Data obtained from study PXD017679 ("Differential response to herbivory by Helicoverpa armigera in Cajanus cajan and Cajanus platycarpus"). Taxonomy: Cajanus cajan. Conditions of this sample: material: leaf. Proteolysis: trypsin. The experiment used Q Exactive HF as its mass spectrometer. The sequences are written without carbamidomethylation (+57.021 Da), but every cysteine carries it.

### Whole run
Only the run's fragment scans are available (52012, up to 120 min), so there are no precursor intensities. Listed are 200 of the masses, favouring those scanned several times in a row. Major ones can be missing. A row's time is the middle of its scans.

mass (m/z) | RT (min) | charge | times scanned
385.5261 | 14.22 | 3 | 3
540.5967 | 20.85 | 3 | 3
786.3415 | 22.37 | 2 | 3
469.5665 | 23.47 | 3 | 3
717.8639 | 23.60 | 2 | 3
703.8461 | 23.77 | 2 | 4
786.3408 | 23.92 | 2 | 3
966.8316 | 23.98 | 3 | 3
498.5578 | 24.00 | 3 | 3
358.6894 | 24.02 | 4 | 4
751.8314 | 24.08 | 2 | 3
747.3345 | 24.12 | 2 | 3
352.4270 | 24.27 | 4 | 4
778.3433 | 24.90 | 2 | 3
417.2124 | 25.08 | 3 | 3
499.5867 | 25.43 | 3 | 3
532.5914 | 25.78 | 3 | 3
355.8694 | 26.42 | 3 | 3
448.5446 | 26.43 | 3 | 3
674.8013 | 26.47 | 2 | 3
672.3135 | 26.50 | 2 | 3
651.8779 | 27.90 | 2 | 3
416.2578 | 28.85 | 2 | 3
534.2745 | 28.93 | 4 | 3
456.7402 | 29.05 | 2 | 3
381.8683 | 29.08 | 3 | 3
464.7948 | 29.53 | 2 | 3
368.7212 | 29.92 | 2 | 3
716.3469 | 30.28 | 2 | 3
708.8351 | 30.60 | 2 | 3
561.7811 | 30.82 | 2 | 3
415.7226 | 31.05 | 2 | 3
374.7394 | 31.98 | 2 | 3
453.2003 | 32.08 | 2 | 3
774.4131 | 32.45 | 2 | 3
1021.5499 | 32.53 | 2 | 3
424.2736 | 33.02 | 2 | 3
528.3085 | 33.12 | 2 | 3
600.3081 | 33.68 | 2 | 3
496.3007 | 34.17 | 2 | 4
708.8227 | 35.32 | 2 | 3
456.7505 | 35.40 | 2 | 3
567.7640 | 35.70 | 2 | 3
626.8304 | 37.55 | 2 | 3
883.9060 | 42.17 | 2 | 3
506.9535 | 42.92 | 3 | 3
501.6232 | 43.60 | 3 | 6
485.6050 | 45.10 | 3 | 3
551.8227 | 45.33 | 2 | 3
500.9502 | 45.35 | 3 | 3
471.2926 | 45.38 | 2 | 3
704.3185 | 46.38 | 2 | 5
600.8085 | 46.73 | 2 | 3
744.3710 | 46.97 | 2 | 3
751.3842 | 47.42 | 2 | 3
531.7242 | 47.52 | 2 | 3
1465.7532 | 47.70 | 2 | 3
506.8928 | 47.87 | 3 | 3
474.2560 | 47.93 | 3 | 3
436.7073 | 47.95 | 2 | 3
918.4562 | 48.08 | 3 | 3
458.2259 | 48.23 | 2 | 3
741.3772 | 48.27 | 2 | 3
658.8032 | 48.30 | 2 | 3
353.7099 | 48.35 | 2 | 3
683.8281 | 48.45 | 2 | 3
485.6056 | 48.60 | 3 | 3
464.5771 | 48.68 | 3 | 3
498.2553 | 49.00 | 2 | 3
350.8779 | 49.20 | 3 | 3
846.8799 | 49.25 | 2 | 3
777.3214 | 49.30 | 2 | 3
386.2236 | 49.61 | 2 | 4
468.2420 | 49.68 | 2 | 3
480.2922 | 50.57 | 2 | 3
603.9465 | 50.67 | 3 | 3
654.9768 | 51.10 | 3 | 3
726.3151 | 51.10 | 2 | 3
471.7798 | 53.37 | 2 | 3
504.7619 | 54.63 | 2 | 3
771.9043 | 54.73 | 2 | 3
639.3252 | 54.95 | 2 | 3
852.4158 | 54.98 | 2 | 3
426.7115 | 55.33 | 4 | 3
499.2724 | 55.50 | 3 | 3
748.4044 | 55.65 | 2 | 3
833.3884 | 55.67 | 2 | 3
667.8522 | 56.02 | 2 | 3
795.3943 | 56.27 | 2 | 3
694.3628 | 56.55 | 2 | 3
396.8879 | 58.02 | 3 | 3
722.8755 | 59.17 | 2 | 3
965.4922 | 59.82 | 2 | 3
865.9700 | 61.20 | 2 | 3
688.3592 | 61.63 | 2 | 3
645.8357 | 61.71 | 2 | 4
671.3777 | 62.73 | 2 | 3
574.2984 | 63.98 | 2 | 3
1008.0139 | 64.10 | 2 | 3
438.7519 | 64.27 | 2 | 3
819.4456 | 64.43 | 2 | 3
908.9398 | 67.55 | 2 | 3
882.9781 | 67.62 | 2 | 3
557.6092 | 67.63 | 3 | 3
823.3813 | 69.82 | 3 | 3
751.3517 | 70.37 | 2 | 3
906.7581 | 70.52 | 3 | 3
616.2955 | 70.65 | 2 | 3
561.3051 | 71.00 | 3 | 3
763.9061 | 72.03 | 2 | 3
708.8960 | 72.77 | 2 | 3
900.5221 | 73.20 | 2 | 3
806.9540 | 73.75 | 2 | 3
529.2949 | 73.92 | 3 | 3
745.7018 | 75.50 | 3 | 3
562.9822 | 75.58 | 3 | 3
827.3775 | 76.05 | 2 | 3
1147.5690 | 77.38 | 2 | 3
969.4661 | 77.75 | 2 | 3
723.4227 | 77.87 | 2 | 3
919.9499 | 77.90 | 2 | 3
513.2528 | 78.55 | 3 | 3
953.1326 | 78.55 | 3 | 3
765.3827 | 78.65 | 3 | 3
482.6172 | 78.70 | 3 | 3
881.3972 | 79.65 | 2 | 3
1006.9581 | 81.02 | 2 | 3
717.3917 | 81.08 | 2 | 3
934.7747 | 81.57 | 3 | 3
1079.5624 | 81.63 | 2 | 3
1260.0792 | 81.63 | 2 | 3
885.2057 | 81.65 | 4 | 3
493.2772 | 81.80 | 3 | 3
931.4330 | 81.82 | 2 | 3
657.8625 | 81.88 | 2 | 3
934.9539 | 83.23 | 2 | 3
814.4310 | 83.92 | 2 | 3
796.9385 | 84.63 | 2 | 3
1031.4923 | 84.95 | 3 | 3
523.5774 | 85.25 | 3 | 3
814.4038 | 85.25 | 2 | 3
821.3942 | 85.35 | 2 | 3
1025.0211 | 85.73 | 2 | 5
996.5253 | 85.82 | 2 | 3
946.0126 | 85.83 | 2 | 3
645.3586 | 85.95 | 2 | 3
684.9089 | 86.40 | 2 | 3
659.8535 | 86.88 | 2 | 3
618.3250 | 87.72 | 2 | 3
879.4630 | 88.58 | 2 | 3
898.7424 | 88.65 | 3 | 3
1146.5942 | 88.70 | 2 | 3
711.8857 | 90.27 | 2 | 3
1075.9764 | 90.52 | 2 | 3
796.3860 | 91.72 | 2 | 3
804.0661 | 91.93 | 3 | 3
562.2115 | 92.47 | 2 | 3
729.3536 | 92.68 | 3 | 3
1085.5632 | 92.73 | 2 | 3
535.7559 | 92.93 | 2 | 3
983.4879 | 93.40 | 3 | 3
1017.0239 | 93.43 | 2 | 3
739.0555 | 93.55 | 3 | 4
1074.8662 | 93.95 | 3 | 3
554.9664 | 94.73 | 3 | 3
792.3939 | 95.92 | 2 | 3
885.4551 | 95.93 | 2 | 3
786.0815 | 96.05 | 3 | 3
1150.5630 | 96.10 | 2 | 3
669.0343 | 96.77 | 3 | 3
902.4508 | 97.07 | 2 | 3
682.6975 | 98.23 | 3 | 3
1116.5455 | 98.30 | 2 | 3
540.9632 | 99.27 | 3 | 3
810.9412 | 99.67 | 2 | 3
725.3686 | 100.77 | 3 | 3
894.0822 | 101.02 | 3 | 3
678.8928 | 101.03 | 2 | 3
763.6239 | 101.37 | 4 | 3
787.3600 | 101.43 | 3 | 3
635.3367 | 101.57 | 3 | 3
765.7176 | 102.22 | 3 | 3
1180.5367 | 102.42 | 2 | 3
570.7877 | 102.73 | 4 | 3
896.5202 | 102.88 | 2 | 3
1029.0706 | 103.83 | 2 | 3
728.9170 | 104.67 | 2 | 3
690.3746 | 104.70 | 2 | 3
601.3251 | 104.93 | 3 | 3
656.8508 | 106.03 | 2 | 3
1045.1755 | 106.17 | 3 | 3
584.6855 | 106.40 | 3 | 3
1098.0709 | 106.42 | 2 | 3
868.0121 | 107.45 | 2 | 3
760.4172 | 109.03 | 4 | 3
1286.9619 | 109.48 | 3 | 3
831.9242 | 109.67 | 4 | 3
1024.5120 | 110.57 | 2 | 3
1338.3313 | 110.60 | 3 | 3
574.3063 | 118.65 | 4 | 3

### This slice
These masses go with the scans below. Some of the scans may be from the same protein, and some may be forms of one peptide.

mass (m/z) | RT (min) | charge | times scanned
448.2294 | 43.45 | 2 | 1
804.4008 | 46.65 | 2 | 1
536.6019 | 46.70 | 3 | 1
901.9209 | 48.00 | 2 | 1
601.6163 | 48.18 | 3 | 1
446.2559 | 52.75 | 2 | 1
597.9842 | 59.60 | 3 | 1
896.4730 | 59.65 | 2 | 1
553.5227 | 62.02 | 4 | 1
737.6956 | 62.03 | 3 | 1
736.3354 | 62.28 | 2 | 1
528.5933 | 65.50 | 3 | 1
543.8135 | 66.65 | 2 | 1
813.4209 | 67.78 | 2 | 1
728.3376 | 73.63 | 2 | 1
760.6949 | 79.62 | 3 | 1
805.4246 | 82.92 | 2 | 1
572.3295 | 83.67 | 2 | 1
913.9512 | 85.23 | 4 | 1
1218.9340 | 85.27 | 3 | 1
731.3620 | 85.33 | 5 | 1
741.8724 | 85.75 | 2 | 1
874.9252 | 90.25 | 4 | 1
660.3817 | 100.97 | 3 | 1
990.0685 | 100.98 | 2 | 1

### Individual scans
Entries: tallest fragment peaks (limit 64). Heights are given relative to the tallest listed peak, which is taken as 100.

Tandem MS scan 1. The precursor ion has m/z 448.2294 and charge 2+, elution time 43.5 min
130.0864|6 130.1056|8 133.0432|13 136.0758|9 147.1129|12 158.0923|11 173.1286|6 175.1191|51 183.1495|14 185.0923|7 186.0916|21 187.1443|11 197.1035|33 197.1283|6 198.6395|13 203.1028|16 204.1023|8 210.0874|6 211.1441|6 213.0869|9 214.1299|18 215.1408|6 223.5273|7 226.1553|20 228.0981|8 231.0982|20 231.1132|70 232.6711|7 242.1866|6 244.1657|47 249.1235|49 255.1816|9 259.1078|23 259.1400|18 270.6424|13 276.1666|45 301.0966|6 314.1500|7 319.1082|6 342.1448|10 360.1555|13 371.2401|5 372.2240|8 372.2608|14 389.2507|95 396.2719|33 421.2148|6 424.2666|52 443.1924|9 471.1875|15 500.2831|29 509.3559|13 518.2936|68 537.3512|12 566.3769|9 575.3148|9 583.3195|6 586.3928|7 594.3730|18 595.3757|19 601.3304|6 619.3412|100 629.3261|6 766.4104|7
Proposed peptide: EFTELTR
Chance of being right: 99%
From: Protein tolB (KK1_009178, A0A151TSH3)
Peak labels: y1 at 175.1191 | y2 at 276.1666 | y3 at 389.2507 | y4 at 518.2936 | y5 at 619.3412 | y6 at 766.4104 | y1-17 at 158.0923 | y2-17 at 259.1400 | y3-18 at 371.2401 | y3-17 at 372.2240 | y4-18 at 500.2831 | y5-18 at 601.3304 | b2-18 at 259.1078 | b3-18 at 360.1555 | a2 at 249.1235 | int. LT-28 at 187.1443 | int. LT-18 at 197.1283 | int. TE-28 at 203.1028 | int. TE-18 at 213.0869 | int. LT at 215.1408 | int. TE at 231.0982

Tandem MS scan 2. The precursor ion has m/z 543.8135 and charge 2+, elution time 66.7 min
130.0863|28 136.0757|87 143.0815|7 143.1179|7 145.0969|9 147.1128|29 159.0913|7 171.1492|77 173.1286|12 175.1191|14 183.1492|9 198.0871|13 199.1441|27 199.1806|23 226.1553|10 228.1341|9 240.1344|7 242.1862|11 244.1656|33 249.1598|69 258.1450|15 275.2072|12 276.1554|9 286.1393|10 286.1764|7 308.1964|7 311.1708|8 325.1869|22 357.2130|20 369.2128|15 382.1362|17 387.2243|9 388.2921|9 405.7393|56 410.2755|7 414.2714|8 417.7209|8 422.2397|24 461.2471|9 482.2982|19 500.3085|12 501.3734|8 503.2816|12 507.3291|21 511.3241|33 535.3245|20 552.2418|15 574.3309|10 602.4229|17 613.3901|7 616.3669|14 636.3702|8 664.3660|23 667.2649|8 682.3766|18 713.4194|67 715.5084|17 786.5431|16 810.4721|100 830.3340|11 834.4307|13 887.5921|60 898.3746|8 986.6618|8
Proposed peptide: YIPPLNIEK
Chance of being right: 99%
From: Protein tolB (KK1_009178, A0A151TSH3)
Peak labels: y1 at 147.1128 | y2 at 276.1554 | y4 at 503.2816 | y5 at 616.3669 | y6 at 713.4194 | y6(2+) at 357.2130 | y7 at 810.4721 | y7(2+) at 405.7393 | y1-17 at 130.0863 | y2-18 at 258.1450 | a2 at 249.1598 | int. IPP at 308.1964 | int. PLN at 325.1869 | int. PPLN at 422.2397 | int. PPLNI at 535.3245 | int. PPLNIE at 664.3660 | Imm-Y at 136.0757

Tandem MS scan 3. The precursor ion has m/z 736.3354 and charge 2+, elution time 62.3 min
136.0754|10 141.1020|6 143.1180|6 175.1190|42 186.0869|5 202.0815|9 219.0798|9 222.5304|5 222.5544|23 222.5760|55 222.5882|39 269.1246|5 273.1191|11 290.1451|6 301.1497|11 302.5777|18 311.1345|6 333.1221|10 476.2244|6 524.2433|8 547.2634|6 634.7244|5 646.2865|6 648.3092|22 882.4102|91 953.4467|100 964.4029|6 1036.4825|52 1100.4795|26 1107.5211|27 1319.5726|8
Proposed peptide: VSNAM[Oxidation]AFSTAWDR
Chance of being right: 99%
From: Protein tolB (KK1_009178, A0A151TSH3)
Peak labels: y1 at 175.1190 | y2 at 290.1451 | y3 at 476.2244 | y4 at 547.2634 | y5 at 648.3092 | y7 at 882.4102 | y8 at 953.4467 | y9 at 1100.4795 | b3 at 301.1497 | y2-17 at 273.1191 | y9-64 at 1036.4825 | y10-64 at 1107.5211 | int. NA at 186.0869 | int. SN at 202.0815 | int. AM[Oxidation] at 219.0798 | int. NAM[Oxidation] at 333.1221

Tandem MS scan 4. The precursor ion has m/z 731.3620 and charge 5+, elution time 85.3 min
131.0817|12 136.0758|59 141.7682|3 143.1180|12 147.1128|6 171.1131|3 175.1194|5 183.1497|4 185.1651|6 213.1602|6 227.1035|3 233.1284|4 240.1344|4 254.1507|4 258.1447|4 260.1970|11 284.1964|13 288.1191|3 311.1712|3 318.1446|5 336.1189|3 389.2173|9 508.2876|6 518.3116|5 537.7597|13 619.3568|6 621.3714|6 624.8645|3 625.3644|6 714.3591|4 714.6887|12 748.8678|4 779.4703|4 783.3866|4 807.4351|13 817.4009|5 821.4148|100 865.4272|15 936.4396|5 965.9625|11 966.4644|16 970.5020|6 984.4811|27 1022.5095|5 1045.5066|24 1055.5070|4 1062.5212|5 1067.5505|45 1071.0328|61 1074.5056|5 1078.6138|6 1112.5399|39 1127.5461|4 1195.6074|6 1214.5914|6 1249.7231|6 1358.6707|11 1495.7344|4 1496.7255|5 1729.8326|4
Proposed peptide: RLTFTSDYAGISAEPISNPHHYQPYGEIFSVR
Chance of being right: 99%
From: Protein tolB (KK1_009178, A0A151TSH3)
Peak labels: y1 at 175.1194 | y4 at 508.2876 | y5 at 621.3714 | y7 at 807.4351 | y8 at 970.5020 | y9 at 1067.5505 | y10 at 1195.6074 | y11 at 1358.6707 | y12 at 1495.7344 | y14 at 1729.8326 | y14(2+) at 865.4272 | y16(2+) at 965.9625 | y17(2+) at 1022.5095 | y18(2+) at 1071.0328 | y18(3+) at 714.3591 | y21(2+) at 1214.5914 | b4 at 518.3116 | b5 at 619.3568 | b7 at 821.4148 | b8 at 984.4811 | b9 at 1055.5070 | b10 at 1112.5399 | y18-17(2+) at 1062.5212 | b8-18 at 966.4644 | int. GI-28 at 143.1180 | int. GI at 171.1131 | int. EP at 227.1035 | int. GIS-18 at 240.1344 | int. GIS at 258.1447 | int. SAE at 288.1191 | int. PYG at 318.1446 | Imm-Y at 136.0758 | y12 13C at 1496.7255

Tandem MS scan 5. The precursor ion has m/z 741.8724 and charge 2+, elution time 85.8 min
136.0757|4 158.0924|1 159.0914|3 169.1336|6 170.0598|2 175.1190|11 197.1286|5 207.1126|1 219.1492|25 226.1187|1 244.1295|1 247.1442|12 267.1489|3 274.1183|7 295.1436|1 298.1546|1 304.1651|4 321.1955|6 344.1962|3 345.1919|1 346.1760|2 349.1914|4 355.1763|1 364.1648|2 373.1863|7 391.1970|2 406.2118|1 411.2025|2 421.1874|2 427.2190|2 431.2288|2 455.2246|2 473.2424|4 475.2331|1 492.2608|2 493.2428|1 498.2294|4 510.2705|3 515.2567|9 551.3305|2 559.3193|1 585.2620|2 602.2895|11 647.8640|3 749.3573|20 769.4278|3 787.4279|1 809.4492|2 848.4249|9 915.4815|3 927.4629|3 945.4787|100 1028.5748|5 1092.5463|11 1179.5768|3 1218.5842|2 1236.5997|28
Proposed peptide: FVGSFPVFSPAGDR
Chance of being right: 99%
From: Protein tolB (KK1_009178, A0A151TSH3)
Peak labels: y1 at 175.1190 | y5 at 515.2567 | y6 at 602.2895 | y7 at 749.3573 | y8 at 848.4249 | y9 at 945.4787 | y9(2+) at 473.2424 | y10 at 1092.5463 | y11 at 1179.5768 | y12 at 1236.5997 | b2 at 247.1442 | b3 at 304.1651 | b4 at 391.1970 | y1-17 at 158.0924 | y5-17 at 498.2294 | y6-17 at 585.2620 | y9-18 at 927.4629 | y12-18 at 1218.5842 | b4-18 at 373.1863 | a2 at 219.1492 | int. PV-28 at 169.1336 | int. PV at 197.1286 | int. PAG at 226.1187 | int. VGS at 244.1295 | int. FPV at 344.1962 | int. SFPV at 431.2288

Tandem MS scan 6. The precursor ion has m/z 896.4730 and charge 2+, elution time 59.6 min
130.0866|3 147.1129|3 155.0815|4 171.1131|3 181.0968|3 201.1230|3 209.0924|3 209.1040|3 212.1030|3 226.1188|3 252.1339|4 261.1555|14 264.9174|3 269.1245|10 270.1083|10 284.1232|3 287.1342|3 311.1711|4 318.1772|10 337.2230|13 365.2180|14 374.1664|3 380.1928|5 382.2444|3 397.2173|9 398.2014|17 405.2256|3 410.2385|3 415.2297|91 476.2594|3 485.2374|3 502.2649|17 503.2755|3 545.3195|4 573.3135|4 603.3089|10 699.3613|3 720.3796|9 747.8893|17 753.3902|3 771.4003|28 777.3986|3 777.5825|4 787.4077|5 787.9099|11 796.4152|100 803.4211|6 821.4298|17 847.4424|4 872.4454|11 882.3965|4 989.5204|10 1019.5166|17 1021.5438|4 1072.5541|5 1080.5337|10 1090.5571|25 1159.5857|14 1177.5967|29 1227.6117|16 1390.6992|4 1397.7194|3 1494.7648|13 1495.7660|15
Proposed peptide: VTPPGLHAFTPATSPGNK
Chance of being right: 99%
From: Protein tolB (KK1_009178, A0A151TSH3)
Peak labels: y1 at 147.1129 | y2 at 261.1555 | y3 at 318.1772 | y4 at 415.2297 | y5 at 502.2649 | y6 at 603.3089 | y8 at 771.4003 | y9 at 872.4454 | y10 at 1019.5166 | y11 at 1090.5571 | y12 at 1227.6117 | y14 at 1397.7194 | y14(2+) at 699.3613 | y15 at 1494.7648 | y15(2+) at 747.8893 | y16(2+) at 796.4152 | b2 at 201.1230 | b10 at 1021.5438 | y1-17 at 130.0866 | y4-18 at 397.2173 | y4-17 at 398.2014 | y5-17 at 485.2374 | y8-18 at 753.3902 | y16-18(2+) at 787.4077 | int. PG at 155.0815 | int. GL at 171.1131 | int. HA at 209.1040 | int. PPG at 252.1339 | int. PGN at 269.1245 | int. PPGL at 365.2180 | int. PGLH at 405.2256 | int. PGLHA at 476.2594 | int. PPGLHA at 573.3135 | y15 13C at 1495.7660

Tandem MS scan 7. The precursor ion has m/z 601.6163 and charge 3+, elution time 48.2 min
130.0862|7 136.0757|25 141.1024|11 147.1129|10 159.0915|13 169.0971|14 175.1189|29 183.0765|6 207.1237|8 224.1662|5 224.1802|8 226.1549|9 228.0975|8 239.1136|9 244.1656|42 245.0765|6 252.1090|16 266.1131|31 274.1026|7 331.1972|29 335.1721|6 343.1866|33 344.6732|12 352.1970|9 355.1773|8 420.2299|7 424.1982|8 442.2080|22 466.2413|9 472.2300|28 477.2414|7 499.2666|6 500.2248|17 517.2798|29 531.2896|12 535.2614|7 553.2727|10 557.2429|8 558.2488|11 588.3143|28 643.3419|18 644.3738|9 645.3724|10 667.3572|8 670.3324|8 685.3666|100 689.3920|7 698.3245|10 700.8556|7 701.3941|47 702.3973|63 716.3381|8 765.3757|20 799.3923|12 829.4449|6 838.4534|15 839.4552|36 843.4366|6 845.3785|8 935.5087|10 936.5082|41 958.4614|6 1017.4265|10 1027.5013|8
Proposed peptide: LTHNSYEDGTPAWSPK
Chance of being right: 99%
From: Protein tolB (KK1_009178, A0A151TSH3)
Peak labels: y1 at 147.1129 | y2 at 244.1656 | y3 at 331.1972 | y4 at 517.2798 | y5 at 588.3143 | y6 at 685.3666 | y6(2+) at 343.1866 | y8 at 843.4366 | y9 at 958.4614 | b3 at 352.1970 | b4 at 466.2413 | b5 at 553.2727 | b6 at 716.3381 | b7 at 845.3785 | b9 at 1017.4265 | y1-17 at 130.0862 | y2-18 at 226.1549 | y4-18 at 499.2666 | y6-18 at 667.3572 | b5-18 at 535.2614 | b6-18 at 698.3245 | int. DGT at 274.1026 | int. PAW at 355.1773 | int. PAWS at 442.2080 | Imm-Y at 136.0757 | Imm-W at 159.0915

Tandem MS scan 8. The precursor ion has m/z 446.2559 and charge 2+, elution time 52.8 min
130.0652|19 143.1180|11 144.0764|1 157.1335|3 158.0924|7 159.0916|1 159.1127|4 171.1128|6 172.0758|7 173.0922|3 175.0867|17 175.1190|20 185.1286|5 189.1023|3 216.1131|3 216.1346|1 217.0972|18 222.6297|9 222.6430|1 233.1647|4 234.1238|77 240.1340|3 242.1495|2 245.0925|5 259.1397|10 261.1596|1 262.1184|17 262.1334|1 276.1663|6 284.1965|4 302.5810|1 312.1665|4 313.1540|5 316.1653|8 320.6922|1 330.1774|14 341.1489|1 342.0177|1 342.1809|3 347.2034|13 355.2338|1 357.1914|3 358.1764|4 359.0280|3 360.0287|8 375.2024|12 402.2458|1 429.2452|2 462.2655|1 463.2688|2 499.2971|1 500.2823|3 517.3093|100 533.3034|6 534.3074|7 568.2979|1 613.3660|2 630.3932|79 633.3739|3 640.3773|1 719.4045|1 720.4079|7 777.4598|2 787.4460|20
Proposed peptide: NFIAVATR
Chance of being right: 99%
From: Protein tolB (KK1_009178, A0A151TSH3)
Peak labels: y1 at 175.1190 | y2 at 276.1663 | y3 at 347.2034 | y5 at 517.3093 | y6 at 630.3932 | y7 at 777.4598 | b2 at 262.1184 | b3 at 375.2024 | y1-17 at 158.0924 | y2-17 at 259.1397 | y3-17 at 330.1774 | y4-17 at 429.2452 | y5-18 at 499.2971 | y5-17 at 500.2823 | y6-17 at 613.3660 | b2-17 at 245.0925 | b3-18 at 357.1914 | b3-17 at 358.1764 | a2 at 234.1238 | int. AV-28 at 143.1180 | int. IA-28 at 157.1335 | int. AV at 171.1128 | int. AT at 173.0922 | int. IA at 185.1286 | int. FI-28 at 233.1647 | int. AVA at 242.1495 | int. FI at 261.1596 | int. IAV at 284.1965 | int. IAVA at 355.2338

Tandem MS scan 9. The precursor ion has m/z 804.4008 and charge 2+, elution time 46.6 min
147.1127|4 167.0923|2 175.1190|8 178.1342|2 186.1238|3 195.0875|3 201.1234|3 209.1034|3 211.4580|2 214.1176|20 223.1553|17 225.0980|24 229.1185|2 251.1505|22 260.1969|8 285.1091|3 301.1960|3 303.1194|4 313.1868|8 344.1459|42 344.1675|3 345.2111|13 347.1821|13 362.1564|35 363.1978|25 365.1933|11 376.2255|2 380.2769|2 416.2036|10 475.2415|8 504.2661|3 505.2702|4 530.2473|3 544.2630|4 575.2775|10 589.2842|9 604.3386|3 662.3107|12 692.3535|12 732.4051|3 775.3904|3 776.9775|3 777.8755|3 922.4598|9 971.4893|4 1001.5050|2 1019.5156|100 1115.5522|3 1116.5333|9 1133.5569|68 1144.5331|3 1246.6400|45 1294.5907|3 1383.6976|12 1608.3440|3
Proposed peptide: SHHLNPFLSPDSTR
Chance of being right: 99%
From: Protein tolB (KK1_009178, A0A151TSH3)
Peak labels: y1 at 175.1190 | y3 at 363.1978 | y5 at 575.2775 | y6 at 662.3107 | y7 at 775.3904 | y8 at 922.4598 | y9 at 1019.5156 | y10 at 1133.5569 | y11 at 1246.6400 | y12 at 1383.6976 | y12(2+) at 692.3535 | b2 at 225.0980 | b3 at 362.1564 | b4 at 475.2415 | b5 at 589.2842 | y9-18 at 1001.5050 | y10-18 at 1115.5522 | y10-17 at 1116.5333 | b3-18 at 344.1459 | int. LS at 201.1234 | int. HL-28 at 223.1553 | int. HL at 251.1505 | int. HLN at 365.1933

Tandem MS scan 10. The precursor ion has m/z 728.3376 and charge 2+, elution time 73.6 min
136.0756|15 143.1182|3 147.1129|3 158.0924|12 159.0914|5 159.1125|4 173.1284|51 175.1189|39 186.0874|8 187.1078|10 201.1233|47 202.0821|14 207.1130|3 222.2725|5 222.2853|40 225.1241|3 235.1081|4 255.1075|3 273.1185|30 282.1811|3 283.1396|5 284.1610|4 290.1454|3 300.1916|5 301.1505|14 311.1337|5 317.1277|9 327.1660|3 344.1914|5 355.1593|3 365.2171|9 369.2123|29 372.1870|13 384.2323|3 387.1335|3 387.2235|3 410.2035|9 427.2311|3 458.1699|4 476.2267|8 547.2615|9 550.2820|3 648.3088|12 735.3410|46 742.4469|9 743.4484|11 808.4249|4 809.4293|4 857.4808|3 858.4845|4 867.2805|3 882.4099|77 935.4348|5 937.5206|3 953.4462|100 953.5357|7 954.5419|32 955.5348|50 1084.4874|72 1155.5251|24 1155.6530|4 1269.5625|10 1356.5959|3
Against scan 3, the neutral mass is about 16.00 Da lighter. Recurring here: scan 3's b3, y1, y2, y3, y4, y5, y7 and y8. Shifted by that mass: that scan's y9 to 1084.4874.
Proposed peptide: VSNAMAFSTAWDR
Chance of being right: 99%
From: Protein tolB (KK1_009178, A0A151TSH3)
Peak labels: y1 at 175.1189 | y2 at 290.1454 | y3 at 476.2267 | y4 at 547.2615 | y5 at 648.3088 | y6 at 735.3410 | y7 at 882.4099 | y8 at 953.4462 | y9 at 1084.4874 | y10 at 1155.5251 | y11 at 1269.5625 | y12 at 1356.5959 | b2 at 187.1078 | b3 at 301.1505 | b4 at 372.1870 | y1-17 at 158.0924 | y2-17 at 273.1185 | y8-18 at 935.4348 | b3-18 at 283.1396 | b4-17 at 355.1593 | a2 at 159.1125 | a4 at 344.1914 | int. NA at 186.0874 | int. SN at 202.0821 | int. FS-28 at 207.1130 | int. FS at 235.1081 | int. NAM at 317.1277 | Imm-W at 159.0914
Probably co-isolated: TVVSIPNGPSALAVK, 2+, precursor 726.92. Ions: y1 at 147.1129 | b2 at 201.1233 | b3 at 300.1916 | b4 at 387.2235 | y8 at 742.4469 | y10 at 953.5357

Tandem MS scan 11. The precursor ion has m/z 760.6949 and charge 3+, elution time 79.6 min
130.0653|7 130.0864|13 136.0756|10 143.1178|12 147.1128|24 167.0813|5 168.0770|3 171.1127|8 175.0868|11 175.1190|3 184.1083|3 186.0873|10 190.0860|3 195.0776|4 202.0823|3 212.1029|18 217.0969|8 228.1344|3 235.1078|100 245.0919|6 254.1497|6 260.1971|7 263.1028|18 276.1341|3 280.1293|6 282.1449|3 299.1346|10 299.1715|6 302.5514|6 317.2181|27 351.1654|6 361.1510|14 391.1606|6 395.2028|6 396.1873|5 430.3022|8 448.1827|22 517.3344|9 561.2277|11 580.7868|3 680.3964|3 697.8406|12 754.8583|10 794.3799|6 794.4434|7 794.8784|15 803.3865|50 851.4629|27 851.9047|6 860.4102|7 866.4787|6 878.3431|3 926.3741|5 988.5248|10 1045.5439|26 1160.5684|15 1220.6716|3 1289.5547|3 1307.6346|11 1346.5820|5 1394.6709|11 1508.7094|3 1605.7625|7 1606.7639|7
Proposed peptide: DFQGLNPNSFDGHGNYSIGIK
Chance of being right: 99%
From: Large ribosomal subunit protein uL5c (KK1_018844, A0A151TB22)
Peak labels: y1 at 147.1128 | y2 at 260.1971 | y3 at 317.2181 | y4 at 430.3022 | y5 at 517.3344 | y6 at 680.3964 | y7 at 794.4434 | y8 at 851.4629 | y9 at 988.5248 | y10 at 1045.5439 | y11 at 1160.5684 | y11(2+) at 580.7868 | y12 at 1307.6346 | y13 at 1394.6709 | y13(2+) at 697.8406 | y14 at 1508.7094 | y14(2+) at 754.8583 | y15 at 1605.7625 | y15(2+) at 803.3865 | y16(2+) at 860.4102 | b2 at 263.1028 | b3 at 391.1606 | b4 at 448.1827 | y1-17 at 130.0864 | y15-18(2+) at 794.3799 | y15-17(2+) at 794.8784 | b2-18 at 245.0919 | a2 at 235.1078 | int. GL-28 at 143.1178 | int. GL at 171.1127 | int. NP-28 at 184.1083 | int. QG at 186.0873 | int. NS at 202.0823 | int. NP at 212.1029 | int. LN at 228.1344 | int. FQ at 276.1341 | int. PNS at 299.1346 | int. QGL at 299.1715 | int. PNSFD at 561.2277 | Imm-Y at 136.0756 | y15 13C at 1606.7639

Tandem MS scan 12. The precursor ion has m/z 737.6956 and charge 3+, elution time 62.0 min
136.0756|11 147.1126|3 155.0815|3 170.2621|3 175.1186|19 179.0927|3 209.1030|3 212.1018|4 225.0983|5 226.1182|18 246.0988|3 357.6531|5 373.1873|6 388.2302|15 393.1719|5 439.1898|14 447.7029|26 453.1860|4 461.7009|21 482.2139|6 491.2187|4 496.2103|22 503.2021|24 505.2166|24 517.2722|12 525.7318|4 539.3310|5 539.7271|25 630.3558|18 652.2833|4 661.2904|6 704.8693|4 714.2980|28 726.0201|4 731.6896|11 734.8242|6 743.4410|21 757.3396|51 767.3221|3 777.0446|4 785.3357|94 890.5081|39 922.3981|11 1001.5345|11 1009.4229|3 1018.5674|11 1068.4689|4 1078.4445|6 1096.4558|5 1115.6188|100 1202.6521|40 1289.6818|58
Proposed peptide: CRGEPNAHSSPQFLLENVR
Chance of being right: 99%
From: Protein tolB (KK1_009178, A0A151TSH3)
Peak labels: y1 at 175.1186 | y3 at 388.2302 | y4 at 517.2722 | y5 at 630.3558 | y6 at 743.4410 | y7 at 890.5081 | y8 at 1018.5674 | y9 at 1115.6188 | y10 at 1202.6521 | y11 at 1289.6818 | b4 at 503.2021 | b6 at 714.2980 | b6(2+) at 357.6531 | b7 at 785.3357 | b7(2+) at 393.1719 | b8 at 922.3981 | b8(2+) at 461.7009 | b9 at 1009.4229 | b9(2+) at 505.2166 | b10 at 1096.4558 | b12(2+) at 661.2904 | b13(2+) at 734.8242 | y8-17 at 1001.5345 | y12-18(2+) at 704.8693 | b7-18 at 767.3221 | b8-17(2+) at 453.1860 | b9-18(2+) at 496.2103 | b10-18 at 1078.4445 | b10-18(2+) at 539.7271 | b12-18(2+) at 652.2833 | a7 at 757.3396 | a10 at 1068.4689 | precursor-18(3+) at 731.6896 | int. AH at 209.1030 | int. PN at 212.1018 | int. HS at 225.0983 | int. PQ at 226.1182 | int. PQF at 373.1873

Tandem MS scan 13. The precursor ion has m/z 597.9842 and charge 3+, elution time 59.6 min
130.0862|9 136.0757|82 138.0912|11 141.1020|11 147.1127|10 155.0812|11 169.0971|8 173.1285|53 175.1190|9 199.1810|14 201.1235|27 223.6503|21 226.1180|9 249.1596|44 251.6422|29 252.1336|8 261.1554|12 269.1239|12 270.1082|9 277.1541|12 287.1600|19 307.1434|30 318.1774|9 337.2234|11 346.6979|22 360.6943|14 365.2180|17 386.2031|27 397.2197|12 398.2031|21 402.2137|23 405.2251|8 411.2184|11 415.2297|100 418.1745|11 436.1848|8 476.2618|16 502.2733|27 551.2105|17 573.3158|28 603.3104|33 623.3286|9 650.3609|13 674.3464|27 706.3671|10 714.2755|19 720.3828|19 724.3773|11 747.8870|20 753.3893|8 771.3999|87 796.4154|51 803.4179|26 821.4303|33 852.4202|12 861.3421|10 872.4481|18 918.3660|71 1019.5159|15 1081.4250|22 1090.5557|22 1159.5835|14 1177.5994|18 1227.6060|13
The same neutral mass as scan 6, at another charge and at about the same time. Shared peaks include scan 6's y6, y8, y9, y10, y11, y12, y15(2+) and y16(2+).
Proposed peptide: VTPPGLHAFTPATSPGNK
Chance of being right: 99%
From: Protein tolB (KK1_009178, A0A151TSH3)
Peak labels: y1 at 147.1127 | y2 at 261.1554 | y3 at 318.1774 | y4 at 415.2297 | y6 at 603.3104 | y7 at 674.3464 | y8 at 771.3999 | y8(2+) at 386.2031 | y9 at 872.4481 | y10 at 1019.5159 | y11 at 1090.5557 | y12 at 1227.6060 | y15(2+) at 747.8870 | y16(2+) at 796.4154 | b2 at 201.1235 | y1-17 at 130.0862 | y4-18 at 397.2197 | y4-17 at 398.2031 | y8-18 at 753.3893 | b10-18(2+) at 502.2733 | a2 at 173.1285 | int. PA-28 at 141.1020 | int. PG at 155.0812 | int. PA at 169.0971 | int. PPG at 252.1336 | int. PGN at 269.1239 | int. PPGL at 365.2180 | int. PGLH at 405.2251 | int. PGLHA at 476.2618 | int. PPGLHA at 573.3158 | int. PGLHAF at 623.3286

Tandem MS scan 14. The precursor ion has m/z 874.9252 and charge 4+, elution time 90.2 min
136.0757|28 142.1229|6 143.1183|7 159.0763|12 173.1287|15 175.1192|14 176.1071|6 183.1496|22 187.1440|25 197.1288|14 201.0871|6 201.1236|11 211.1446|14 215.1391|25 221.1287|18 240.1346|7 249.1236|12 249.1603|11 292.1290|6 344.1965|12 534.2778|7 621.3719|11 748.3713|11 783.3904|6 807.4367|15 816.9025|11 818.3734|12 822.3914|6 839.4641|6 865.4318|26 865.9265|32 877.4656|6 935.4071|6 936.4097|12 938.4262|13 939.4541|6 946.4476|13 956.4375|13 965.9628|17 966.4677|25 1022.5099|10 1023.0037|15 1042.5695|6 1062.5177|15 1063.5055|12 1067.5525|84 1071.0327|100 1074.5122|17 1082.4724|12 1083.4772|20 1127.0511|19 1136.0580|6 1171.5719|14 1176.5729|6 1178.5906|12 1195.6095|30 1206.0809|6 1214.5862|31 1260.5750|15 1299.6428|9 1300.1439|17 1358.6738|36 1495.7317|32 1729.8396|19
Relative to scan 4, the neutral mass is about 156.10 Da lighter. Shared peaks include scan 4's y11, y12, y14, y14(2+), y16(2+), y17(2+), y18(2+) and y21(2+). Shifted by that mass: that scan's b10 to 956.4375 (b9 here).
Proposed peptide: LTFTSDYAGISAEPISNPHHYQPYGEIFSVR
Chance of being right: 99%
From: Protein tolB (KK1_009178, A0A151TSH3)
Peak labels: y1 at 175.1192 | y5 at 621.3719 | y7 at 807.4367 | y9 at 1067.5525 | y9(2+) at 534.2778 | y10 at 1195.6095 | y11 at 1358.6738 | y12 at 1495.7317 | y12(2+) at 748.3713 | y13(2+) at 816.9025 | y14 at 1729.8396 | y14(2+) at 865.4318 | y16(2+) at 965.9628 | y17(2+) at 1022.5099 | y18(2+) at 1071.0327 | y21(2+) at 1214.5862 | y23(2+) at 1299.6428 | b2 at 215.1391 | b9 at 956.4375 | y10-17 at 1178.5906 | y18-17(2+) at 1062.5177 | y21-17(2+) at 1206.0809 | b2-18 at 197.1288 | b3-18 at 344.1965 | b9-18 at 938.4262 | a2 at 187.1440 | int. SA at 159.0763 | int. IS-28 at 173.1287 | int. PI-28 at 183.1496 | int. AE at 201.0871 | int. IS at 201.1236 | int. PI at 211.1446 | int. TF-28 at 221.1287 | int. TF at 249.1236 | int. YQ at 292.1290 | Imm-Y at 136.0757 | y14(2+) 13C at 865.9265 | y16(2+) 13C at 966.4677 | y17(2+) 13C at 1023.0037 | y23(2+) 13C at 1300.1439

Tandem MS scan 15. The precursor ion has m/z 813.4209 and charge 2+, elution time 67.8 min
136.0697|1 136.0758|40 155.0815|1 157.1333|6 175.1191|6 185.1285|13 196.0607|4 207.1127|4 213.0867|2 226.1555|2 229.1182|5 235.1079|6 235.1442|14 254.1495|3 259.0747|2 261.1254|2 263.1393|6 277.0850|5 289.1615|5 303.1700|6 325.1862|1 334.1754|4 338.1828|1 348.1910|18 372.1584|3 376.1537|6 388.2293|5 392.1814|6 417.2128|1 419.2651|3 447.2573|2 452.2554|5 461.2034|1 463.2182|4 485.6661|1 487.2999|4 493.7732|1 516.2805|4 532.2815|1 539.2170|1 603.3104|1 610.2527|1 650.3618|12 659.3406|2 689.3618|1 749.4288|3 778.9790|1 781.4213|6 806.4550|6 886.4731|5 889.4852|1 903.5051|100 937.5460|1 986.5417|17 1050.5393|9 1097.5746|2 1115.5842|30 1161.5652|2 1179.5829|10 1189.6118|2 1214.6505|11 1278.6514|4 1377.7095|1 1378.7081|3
Proposed peptide: IAYVEM[Oxidation]PGVYVVNR
Chance of being right: 99%
From: Protein tolB (KK1_009178, A0A151TSH3)
Peak labels: y1 at 175.1191 | y2 at 289.1615 | y3 at 388.2293 | y4 at 487.2999 | y5 at 650.3618 | y6 at 749.4288 | y7 at 806.4550 | y8 at 903.5051 | y8(2+) at 452.2554 | y9 at 1050.5393 | y10 at 1179.5829 | y11 at 1278.6514 | b2 at 185.1285 | b3 at 348.1910 | b4 at 447.2573 | y8-17 at 886.4731 | y9-64 at 986.5417 | y10-64 at 1115.5842 | y10-18 at 1161.5652 | y11-64 at 1214.6505 | y12-64 at 1377.7095 | b6-64 at 659.3406 | a2 at 157.1333 | a4 at 419.2651 | precursor-64(2+) at 781.4213 | int. PG at 155.0815 | int. AY-28 at 207.1127 | int. VE at 229.1182 | int. AY at 235.1079 | int. YV-28 at 235.1442 | int. PGV at 254.1495 | int. EM[Oxidation]-18 at 259.0747 | int. YV at 263.1393 | int. EM[Oxidation] at 277.0850 | int. AYV at 334.1754 | int. VEM[Oxidation] at 376.1537 | int. YVE at 392.1814 | int. PGVY at 417.2128 | int. AYVE at 463.2182 | int. PGVYV at 516.2805 | int. YVEM[Oxidation] at 539.2170 | Imm-Y at 136.0758

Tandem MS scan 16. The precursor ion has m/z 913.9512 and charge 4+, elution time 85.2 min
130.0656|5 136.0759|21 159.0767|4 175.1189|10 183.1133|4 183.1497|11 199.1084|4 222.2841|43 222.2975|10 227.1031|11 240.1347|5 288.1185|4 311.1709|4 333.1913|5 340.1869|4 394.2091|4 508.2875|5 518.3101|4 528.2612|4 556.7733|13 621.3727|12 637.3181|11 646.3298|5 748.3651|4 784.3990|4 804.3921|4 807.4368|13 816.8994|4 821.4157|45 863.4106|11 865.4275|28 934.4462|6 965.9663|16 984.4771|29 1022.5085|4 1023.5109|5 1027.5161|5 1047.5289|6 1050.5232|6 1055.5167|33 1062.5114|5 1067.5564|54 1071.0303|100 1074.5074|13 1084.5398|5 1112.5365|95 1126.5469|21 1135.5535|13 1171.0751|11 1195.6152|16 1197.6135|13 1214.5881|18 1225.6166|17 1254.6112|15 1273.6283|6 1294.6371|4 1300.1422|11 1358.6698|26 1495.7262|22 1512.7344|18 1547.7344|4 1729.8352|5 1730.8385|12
Same neutral mass as scan 4, at another charge and at about the same time. Recurring here: scan 4's y11, y12, y14, y14(2+), y16(2+), y17(2+), y18(2+) and y21(2+).
Proposed peptide: RLTFTSDYAGISAEPISNPHHYQPYGEIFSVR
Chance of being right: 99%
From: Protein tolB (KK1_009178, A0A151TSH3)
Peak labels: y1 at 175.1189 | y4 at 508.2875 | y5 at 621.3727 | y7 at 807.4368 | y9 at 1067.5564 | y10 at 1195.6152 | y11 at 1358.6698 | y12 at 1495.7262 | y12(2+) at 748.3651 | y13(2+) at 816.8994 | y14 at 1729.8352 | y14(2+) at 865.4275 | y16(2+) at 965.9663 | y17(2+) at 1022.5085 | y18(2+) at 1071.0303 | y19(2+) at 1135.5535 | y20(2+) at 1171.0751 | y21(2+) at 1214.5881 | b4 at 518.3101 | b7 at 821.4157 | b8 at 984.4771 | b9 at 1055.5167 | b9(2+) at 528.2612 | b10 at 1112.5365 | b10(2+) at 556.7733 | b11 at 1225.6166 | b14 at 1512.7344 | y9-17 at 1050.5232 | y18-17(2+) at 1062.5114 | y19-18(2+) at 1126.5469 | b7-17 at 804.3921 | b12-18 at 1294.6371 | b31-18(2+) at 1730.8385 | a9 at 1027.5161 | a10 at 1084.5398 | int. SA at 159.0767 | int. EP-28 at 199.1084 | int. EP at 227.1031 | int. SAE at 288.1185 | int. EPI at 340.1869 | int. PISNPH at 646.3298 | Imm-Y at 136.0759

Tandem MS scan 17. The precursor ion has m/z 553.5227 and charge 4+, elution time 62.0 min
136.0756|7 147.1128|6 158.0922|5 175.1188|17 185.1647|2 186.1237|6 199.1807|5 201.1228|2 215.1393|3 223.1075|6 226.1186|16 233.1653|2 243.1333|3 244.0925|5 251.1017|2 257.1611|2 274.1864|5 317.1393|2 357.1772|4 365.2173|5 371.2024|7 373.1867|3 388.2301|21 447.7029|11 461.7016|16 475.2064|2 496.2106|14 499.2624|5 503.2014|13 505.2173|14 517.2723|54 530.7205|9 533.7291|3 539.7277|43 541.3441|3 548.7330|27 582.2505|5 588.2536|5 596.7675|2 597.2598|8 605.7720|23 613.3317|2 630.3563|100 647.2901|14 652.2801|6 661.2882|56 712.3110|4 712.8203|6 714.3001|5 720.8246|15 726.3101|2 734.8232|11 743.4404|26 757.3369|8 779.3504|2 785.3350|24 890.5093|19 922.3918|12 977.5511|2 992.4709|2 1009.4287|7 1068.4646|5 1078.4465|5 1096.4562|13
The same neutral mass as scan 12, at another charge and at about the same time. Shared peaks include that scan's b12(2+), b13(2+), y1, y3, y4, y5, y6 and y7.
Proposed peptide: CRGEPNAHSSPQFLLENVR
Chance of being right: 99%
From: Protein tolB (KK1_009178, A0A151TSH3)
Peak labels: y1 at 175.1188 | y2 at 274.1864 | y3 at 388.2301 | y4 at 517.2723 | y5 at 630.3563 | y6 at 743.4404 | y7 at 890.5093 | b2 at 317.1393 | b4 at 503.2014 | b6 at 714.3001 | b7 at 785.3350 | b8 at 922.3918 | b8(2+) at 461.7016 | b9 at 1009.4287 | b9(2+) at 505.2173 | b10 at 1096.4562 | b10(2+) at 548.7330 | b11(2+) at 597.2598 | b12(2+) at 661.2882 | b13(2+) at 734.8232 | y1-17 at 158.0922 | y2-17 at 257.1611 | y3-17 at 371.2024 | y4-18 at 499.2624 | y5-17 at 613.3317 | b5-18 at 582.2505 | b9-18(2+) at 496.2106 | b10-18 at 1078.4465 | b10-18(2+) at 539.7277 | b11-18(2+) at 588.2536 | b12-18(2+) at 652.2801 | b13-17(2+) at 726.3101 | a4 at 475.2064 | a7 at 757.3369 | a10 at 1068.4646 | int. LE-28 at 215.1393 | int. PQ at 226.1186 | int. LE at 243.1333 | int. EN at 244.0925 | int. LEN at 357.1772 | int. PQF at 373.1867

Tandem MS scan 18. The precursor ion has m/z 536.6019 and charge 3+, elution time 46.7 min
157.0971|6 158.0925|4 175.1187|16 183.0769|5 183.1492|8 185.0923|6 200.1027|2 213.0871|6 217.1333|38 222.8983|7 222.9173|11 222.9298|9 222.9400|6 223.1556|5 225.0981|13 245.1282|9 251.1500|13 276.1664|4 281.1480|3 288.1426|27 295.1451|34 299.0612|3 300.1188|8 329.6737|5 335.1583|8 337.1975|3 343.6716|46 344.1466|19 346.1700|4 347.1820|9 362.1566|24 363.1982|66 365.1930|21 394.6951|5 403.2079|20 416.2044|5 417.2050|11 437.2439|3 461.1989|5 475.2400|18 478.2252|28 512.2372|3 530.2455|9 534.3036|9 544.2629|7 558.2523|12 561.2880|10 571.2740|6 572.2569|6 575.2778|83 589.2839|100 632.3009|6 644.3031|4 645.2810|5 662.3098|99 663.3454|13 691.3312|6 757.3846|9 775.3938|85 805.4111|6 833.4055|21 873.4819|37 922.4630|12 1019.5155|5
Same neutral mass as scan 9, in a different charge state and at about the same time. Recurring here: that scan's b5, y1, y3, y5, y6, y7, y8 and y9.
Proposed peptide: SHHLNPFLSPDSTR
Chance of being right: 99%
From: Protein tolB (KK1_009178, A0A151TSH3)
Peak labels: y1 at 175.1187 | y2 at 276.1664 | y3 at 363.1982 | y4 at 478.2252 | y5 at 575.2778 | y5(2+) at 288.1426 | y6 at 662.3098 | y7 at 775.3938 | y8 at 922.4630 | y9 at 1019.5155 | b2 at 225.0981 | b3 at 362.1566 | b4 at 475.2400 | b5 at 589.2839 | b5(2+) at 295.1451 | b6(2+) at 343.6716 | b7 at 833.4055 | b7(2+) at 417.2050 | y1-17 at 158.0925 | y3-17 at 346.1700 | y4-17 at 461.1989 | y5-17 at 558.2523 | y6-18 at 644.3031 | y6-17 at 645.2810 | y7-18 at 757.3846 | b3-18 at 344.1466 | b5-18 at 571.2740 | b5-17 at 572.2569 | b6-17(2+) at 335.1583 | a5 at 561.2880 | a7 at 805.4111 | int. SP-28 at 157.0971 | int. SP at 185.0923 | int. PD at 213.0871 | int. PF-28 at 217.1333 | int. HL-28 at 223.1556 | int. PF at 245.1282 | int. HL at 251.1500 | int. SPD at 300.1188 | int. HLN at 365.1930

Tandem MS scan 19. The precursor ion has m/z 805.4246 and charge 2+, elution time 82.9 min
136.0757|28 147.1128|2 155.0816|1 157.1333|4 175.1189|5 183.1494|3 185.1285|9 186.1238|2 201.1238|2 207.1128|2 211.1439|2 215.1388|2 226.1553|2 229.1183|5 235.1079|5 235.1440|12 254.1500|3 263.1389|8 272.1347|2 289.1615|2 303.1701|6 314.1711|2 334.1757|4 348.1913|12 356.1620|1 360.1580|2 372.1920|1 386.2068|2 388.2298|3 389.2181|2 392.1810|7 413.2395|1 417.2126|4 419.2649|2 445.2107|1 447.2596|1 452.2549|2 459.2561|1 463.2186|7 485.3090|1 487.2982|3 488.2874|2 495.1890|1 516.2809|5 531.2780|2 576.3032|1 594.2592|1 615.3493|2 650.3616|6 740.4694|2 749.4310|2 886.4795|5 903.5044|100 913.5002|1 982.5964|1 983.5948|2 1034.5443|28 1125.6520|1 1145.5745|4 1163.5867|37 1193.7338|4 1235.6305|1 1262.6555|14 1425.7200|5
Relative to scan 15, the neutral mass is about 15.99 Da lighter. Shared peaks include scan 15's y1, y2, y3, y4, y5, y6, y8 and y8(2+). Shifted by that mass: that scan's y9 to 1034.5443, y10 to 1163.5867, y11 to 1262.6555.
Proposed peptide: IAYVEMPGVYVVNR
Chance of being right: 99%
From: Protein tolB (KK1_009178, A0A151TSH3)
Peak labels: y1 at 175.1189 | y2 at 289.1615 | y3 at 388.2298 | y4 at 487.2982 | y5 at 650.3616 | y6 at 749.4310 | y8 at 903.5044 | y8(2+) at 452.2549 | y9 at 1034.5443 | y10 at 1163.5867 | y11 at 1262.6555 | y12 at 1425.7200 | b2 at 185.1285 | b3 at 348.1913 | b4 at 447.2596 | b5 at 576.3032 | y2-17 at 272.1347 | y8-17 at 886.4795 | y10-18 at 1145.5745 | a2 at 157.1333 | a4 at 419.2649 | int. PG at 155.0816 | int. VE-28 at 201.1238 | int. AY-28 at 207.1128 | int. VE at 229.1183 | int. AY at 235.1079 | int. YV-28 at 235.1440 | int. PGV at 254.1500 | int. YV at 263.1389 | int. AYV at 334.1757 | int. VEM at 360.1580 | int. YVE at 392.1810 | int. PGVY at 417.2126 | int. AYVE at 463.2186 | int. PGVYV at 516.2809 | int. PGVYVV at 615.3493 | Imm-Y at 136.0757

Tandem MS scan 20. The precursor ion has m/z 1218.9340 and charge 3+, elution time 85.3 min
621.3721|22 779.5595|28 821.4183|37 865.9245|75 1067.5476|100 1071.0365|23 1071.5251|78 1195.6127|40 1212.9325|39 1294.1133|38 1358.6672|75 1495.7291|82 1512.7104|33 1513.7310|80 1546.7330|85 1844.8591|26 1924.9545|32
Proposed peptide: RLTFTSDYAGISAEPISNPHHYQPYGEIFSVR isolated at M+2
Chance of being right: 45%
Alternatives: RLTFTSDYAGISAEPISN[Deamidated]PHHYQPYGEIFSVR isolated at M+1 (prob. 10%); none of these (prob. 45%)
From: Protein tolB (KK1_009178, A0A151TSH3), if the peptide is right
Peak labels (best match): y5 at 621.3721 | y9 at 1067.5476 | y10 at 1195.6127 | y11 at 1358.6672 | y12 at 1495.7291 | y18(2+) at 1071.0365 | b7 at 821.4183 | b14 at 1512.7104

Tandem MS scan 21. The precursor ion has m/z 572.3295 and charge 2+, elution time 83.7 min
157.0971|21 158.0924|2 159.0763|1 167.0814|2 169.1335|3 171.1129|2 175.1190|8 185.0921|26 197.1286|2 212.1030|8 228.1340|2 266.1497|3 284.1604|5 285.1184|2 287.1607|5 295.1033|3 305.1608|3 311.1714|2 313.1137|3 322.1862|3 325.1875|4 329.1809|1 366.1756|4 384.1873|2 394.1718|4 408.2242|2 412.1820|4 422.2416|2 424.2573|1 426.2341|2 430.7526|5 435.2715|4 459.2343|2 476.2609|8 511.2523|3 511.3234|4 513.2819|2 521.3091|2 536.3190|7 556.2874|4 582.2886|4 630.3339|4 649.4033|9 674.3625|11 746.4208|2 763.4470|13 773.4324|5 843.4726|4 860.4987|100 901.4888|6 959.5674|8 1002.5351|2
Proposed peptide: SPVPNLTLFR
Chance of being right: 99%
From: Protein tolB (KK1_009178, A0A151TSH3)
Peak labels: y1 at 175.1190 | y2 at 322.1862 | y3 at 435.2715 | y4 at 536.3190 | y5 at 649.4033 | y6 at 763.4470 | y7 at 860.4987 | y7(2+) at 430.7526 | y8 at 959.5674 | b2 at 185.0921 | b3 at 284.1604 | y1-17 at 158.0924 | y2-17 at 305.1608 | y6-17 at 746.4208 | y7-17 at 843.4726 | y7-17(2+) at 422.2416 | b2-18 at 167.0814 | b3-18 at 266.1497 | a2 at 157.0971 | int. PV-28 at 169.1335 | int. PV at 197.1286 | int. PN at 212.1030 | int. NL at 228.1340 | int. VPN at 311.1714 | int. PNL at 325.1875 | int. NLT at 329.1809 | int. PVPN at 408.2242 | int. VPNL at 424.2573 | int. PNLT at 426.2341 | int. PVPNL at 521.3091
Probably co-isolated: EGGSVVALTGAVTPPGFR, 3+, precursor 572.31. Ions: y4 at 476.2609 | y6 at 674.3625 | y7 at 773.4324 | y9 at 901.4888 | y10 at 1002.5351

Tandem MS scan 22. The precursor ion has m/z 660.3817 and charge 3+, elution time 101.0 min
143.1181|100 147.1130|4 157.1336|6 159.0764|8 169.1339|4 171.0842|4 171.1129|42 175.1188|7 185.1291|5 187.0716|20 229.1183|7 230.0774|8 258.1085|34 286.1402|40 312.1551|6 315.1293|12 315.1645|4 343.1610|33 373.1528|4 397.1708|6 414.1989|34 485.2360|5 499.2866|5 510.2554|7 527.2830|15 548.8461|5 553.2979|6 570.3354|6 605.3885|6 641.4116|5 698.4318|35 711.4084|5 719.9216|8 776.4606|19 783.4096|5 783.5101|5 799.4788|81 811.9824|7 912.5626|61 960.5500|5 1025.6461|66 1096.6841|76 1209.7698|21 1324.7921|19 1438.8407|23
Proposed peptide: GLDAAINDLALITGQRPIK
Chance of being right: 99%
From: Large ribosomal subunit protein uL5c (KK1_018844, A0A151TB22)
Peak labels: y1 at 147.1130 | y5 at 641.4116 | y6 at 698.4318 | y7 at 799.4788 | y8 at 912.5626 | y9 at 1025.6461 | y10 at 1096.6841 | y10(2+) at 548.8461 | y11 at 1209.7698 | y11(2+) at 605.3885 | y12 at 1324.7921 | y13 at 1438.8407 | y13(2+) at 719.9216 | y14(2+) at 776.4606 | y15(2+) at 811.9824 | b2 at 171.1129 | b3 at 286.1402 | y13-17(2+) at 711.4084 | a2 at 143.1181 | int. AI-28 at 157.1336 | int. TG at 159.0764 | int. AI at 185.1291 | int. DA at 187.0716 | int. LD at 229.1183 | int. ND at 230.0774 | int. DAA at 258.1085 | int. IND at 343.1610 | int. AIND at 414.1989

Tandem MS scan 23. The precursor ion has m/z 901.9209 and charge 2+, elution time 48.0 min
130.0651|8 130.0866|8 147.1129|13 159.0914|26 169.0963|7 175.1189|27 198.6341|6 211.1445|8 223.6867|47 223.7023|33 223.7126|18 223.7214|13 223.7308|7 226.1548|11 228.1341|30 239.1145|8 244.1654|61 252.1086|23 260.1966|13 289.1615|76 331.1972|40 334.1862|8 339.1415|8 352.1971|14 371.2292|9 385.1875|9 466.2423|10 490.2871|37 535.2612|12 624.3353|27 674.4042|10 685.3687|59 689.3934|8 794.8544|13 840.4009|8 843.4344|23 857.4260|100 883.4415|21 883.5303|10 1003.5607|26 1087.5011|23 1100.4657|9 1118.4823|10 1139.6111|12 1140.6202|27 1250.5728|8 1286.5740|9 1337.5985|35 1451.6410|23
The same neutral mass as scan 7, at another charge and at about the same time. The peaks in common include that scan's b3, b4, y1, y2, y3, y6 and y8.
Proposed peptide: LTHNSYEDGTPAWSPK
Chance of being right: 99%
From: Protein tolB (KK1_009178, A0A151TSH3)
Peak labels: y1 at 147.1129 | y2 at 244.1654 | y3 at 331.1972 | y6 at 685.3687 | y8 at 843.4344 | y10 at 1087.5011 | y11 at 1250.5728 | y12 at 1337.5985 | y13 at 1451.6410 | y14(2+) at 794.8544 | b3 at 352.1971 | b4 at 466.2423 | b10 at 1118.4823 | b12 at 1286.5740 | y1-17 at 130.0866 | y2-18 at 226.1548 | b3-18 at 334.1862 | b5-18 at 535.2612 | b10-18 at 1100.4657 | int. HNS at 339.1415 | Imm-W at 159.0914

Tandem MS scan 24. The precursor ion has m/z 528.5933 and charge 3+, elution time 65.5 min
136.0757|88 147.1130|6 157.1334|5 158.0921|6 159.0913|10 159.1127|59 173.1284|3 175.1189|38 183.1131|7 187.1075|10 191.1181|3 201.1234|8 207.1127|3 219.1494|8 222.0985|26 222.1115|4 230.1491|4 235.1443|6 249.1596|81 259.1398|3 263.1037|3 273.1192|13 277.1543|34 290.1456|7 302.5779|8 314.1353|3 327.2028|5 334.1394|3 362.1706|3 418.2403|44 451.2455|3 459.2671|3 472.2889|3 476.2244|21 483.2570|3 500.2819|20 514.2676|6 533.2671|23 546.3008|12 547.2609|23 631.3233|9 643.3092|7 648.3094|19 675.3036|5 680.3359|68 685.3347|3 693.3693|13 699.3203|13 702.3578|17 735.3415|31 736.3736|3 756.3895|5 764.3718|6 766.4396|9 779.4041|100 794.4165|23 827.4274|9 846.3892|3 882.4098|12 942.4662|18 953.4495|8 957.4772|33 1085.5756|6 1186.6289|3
Compared with scan 10, this peptide measures about 128.10 Da heavier. Shared peaks include scan 10's y1, y2, y3, y4, y5, y6, y7 and y8. Moved by the same mass: that scan's b4 to 500.2819 (b5 here).
Proposed peptide: KVSNAMAFSTAWDR
Chance of being right: 99%
From: Protein tolB (KK1_009178, A0A151TSH3)
Peak labels: y1 at 175.1189 | y2 at 290.1456 | y3 at 476.2244 | y4 at 547.2609 | y5 at 648.3094 | y6 at 735.3415 | y7 at 882.4098 | y8 at 953.4495 | b5 at 500.2819 | b6 at 631.3233 | b7 at 702.3578 | y1-17 at 158.0921 | y2-17 at 273.1192 | b5-17 at 483.2570 | b7-17 at 685.3347 | a5 at 472.2889 | Imm-W at 159.0913

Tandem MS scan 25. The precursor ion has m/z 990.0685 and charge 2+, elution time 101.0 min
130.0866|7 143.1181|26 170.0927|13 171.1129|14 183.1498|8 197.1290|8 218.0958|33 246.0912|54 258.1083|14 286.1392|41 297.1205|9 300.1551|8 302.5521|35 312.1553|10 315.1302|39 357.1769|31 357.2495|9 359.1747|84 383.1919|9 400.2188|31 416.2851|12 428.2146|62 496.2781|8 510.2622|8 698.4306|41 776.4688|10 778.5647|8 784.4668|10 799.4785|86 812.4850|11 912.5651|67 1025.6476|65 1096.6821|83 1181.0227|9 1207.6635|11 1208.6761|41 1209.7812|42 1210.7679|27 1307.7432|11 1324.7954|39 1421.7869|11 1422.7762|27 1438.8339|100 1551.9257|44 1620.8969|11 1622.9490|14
The same neutral mass as scan 22, in a different charge state and at about the same time. Recurring here: that scan's y6, y7, y8, y9, y10, y12, y13 and y14(2+).
Proposed peptide: GLDAAINDLALITGQRPIK
Chance of being right: 99%
From: Large ribosomal subunit protein uL5c (KK1_018844, A0A151TB22)
Peak labels: y3 at 357.2495 | y6 at 698.4306 | y7 at 799.4785 | y8 at 912.5651 | y9 at 1025.6476 | y10 at 1096.6821 | y12 at 1324.7954 | y13 at 1438.8339 | y14 at 1551.9257 | y14(2+) at 776.4688 | y15 at 1622.9490 | b2 at 171.1129 | b3 at 286.1392 | b4 at 357.1769 | b5 at 428.2146 | y1-17 at 130.0866 | a2 at 143.1181 | a5 at 400.2188 | int. DAA at 258.1083 | int. LDA at 300.1551

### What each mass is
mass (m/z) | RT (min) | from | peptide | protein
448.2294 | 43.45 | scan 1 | EFTELTR | Protein tolB (A0A151TSH3)
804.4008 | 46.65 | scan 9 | SHHLNPFLSPDSTR | Protein tolB (A0A151TSH3)
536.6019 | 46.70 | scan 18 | SHHLNPFLSPDSTR | Protein tolB (A0A151TSH3)
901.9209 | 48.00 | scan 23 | LTHNSYEDGTPAWSPK | Protein tolB (A0A151TSH3)
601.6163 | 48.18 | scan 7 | LTHNSYEDGTPAWSPK | Protein tolB (A0A151TSH3)
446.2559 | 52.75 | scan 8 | NFIAVATR | Protein tolB (A0A151TSH3)
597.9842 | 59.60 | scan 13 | VTPPGLHAFTPATSPGNK | Protein tolB (A0A151TSH3)
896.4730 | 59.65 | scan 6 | VTPPGLHAFTPATSPGNK | Protein tolB (A0A151TSH3)
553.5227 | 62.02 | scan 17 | CRGEPNAHSSPQFLLENVR | Protein tolB (A0A151TSH3)
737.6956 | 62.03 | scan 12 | CRGEPNAHSSPQFLLENVR | Protein tolB (A0A151TSH3)
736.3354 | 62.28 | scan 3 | VSNAM[Oxidation]AFSTAWDR | Protein tolB (A0A151TSH3)
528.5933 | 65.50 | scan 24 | KVSNAMAFSTAWDR | Protein tolB (A0A151TSH3)
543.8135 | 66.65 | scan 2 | YIPPLNIEK | Protein tolB (A0A151TSH3)
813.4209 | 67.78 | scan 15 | IAYVEM[Oxidation]PGVYVVNR | Protein tolB (A0A151TSH3)
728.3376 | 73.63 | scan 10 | VSNAMAFSTAWDR | Protein tolB (A0A151TSH3)
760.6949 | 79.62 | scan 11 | DFQGLNPNSFDGHGNYSIGIK | Large ribosomal subunit protein uL5c (A0A151TB22)
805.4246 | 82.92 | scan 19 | IAYVEMPGVYVVNR | Protein tolB (A0A151TSH3)
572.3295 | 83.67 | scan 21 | SPVPNLTLFR | Protein tolB (A0A151TSH3)
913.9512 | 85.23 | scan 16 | RLTFTSDYAGISAEPISNPHHYQPYGEIFSVR | Protein tolB (A0A151TSH3)
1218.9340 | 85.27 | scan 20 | RLTFTSDYAGISAEPISNPHHYQPYGEIFSVR isolated at M+2 (only a guess) | Protein tolB (A0A151TSH3), if the peptide is right
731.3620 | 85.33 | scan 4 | RLTFTSDYAGISAEPISNPHHYQPYGEIFSVR | Protein tolB (A0A151TSH3)
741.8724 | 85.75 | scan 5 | FVGSFPVFSPAGDR | Protein tolB (A0A151TSH3)
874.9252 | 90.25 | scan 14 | LTFTSDYAGISAEPISNPHHYQPYGEIFSVR | Protein tolB (A0A151TSH3)
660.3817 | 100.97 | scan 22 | GLDAAINDLALITGQRPIK | Large ribosomal subunit protein uL5c (A0A151TB22)
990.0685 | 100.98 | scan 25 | GLDAAINDLALITGQRPIK | Large ribosomal subunit protein uL5c (A0A151TB22)

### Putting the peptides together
- Scans 1, 2, 3, 4, 5, 6, 7, 8, 9, 10, 12, 13, 14, 15, 16, 17, 18, 19, 21, 23 and 24: 14 peptides of Protein tolB (KK1_009178, A0A151TSH3). These scans cover residues 182-207, 225-231, 237-250, 256-312, 319-332, 446-477 and 486-510 of its 544 residues. Scan 20 may belong here too.
- Scans 11, 22 and 25: 2 peptides of Large ribosomal subunit protein uL5c (KK1_018844, A0A151TB22). These scans cover residues 112-130 and 176-196 of its 271 residues.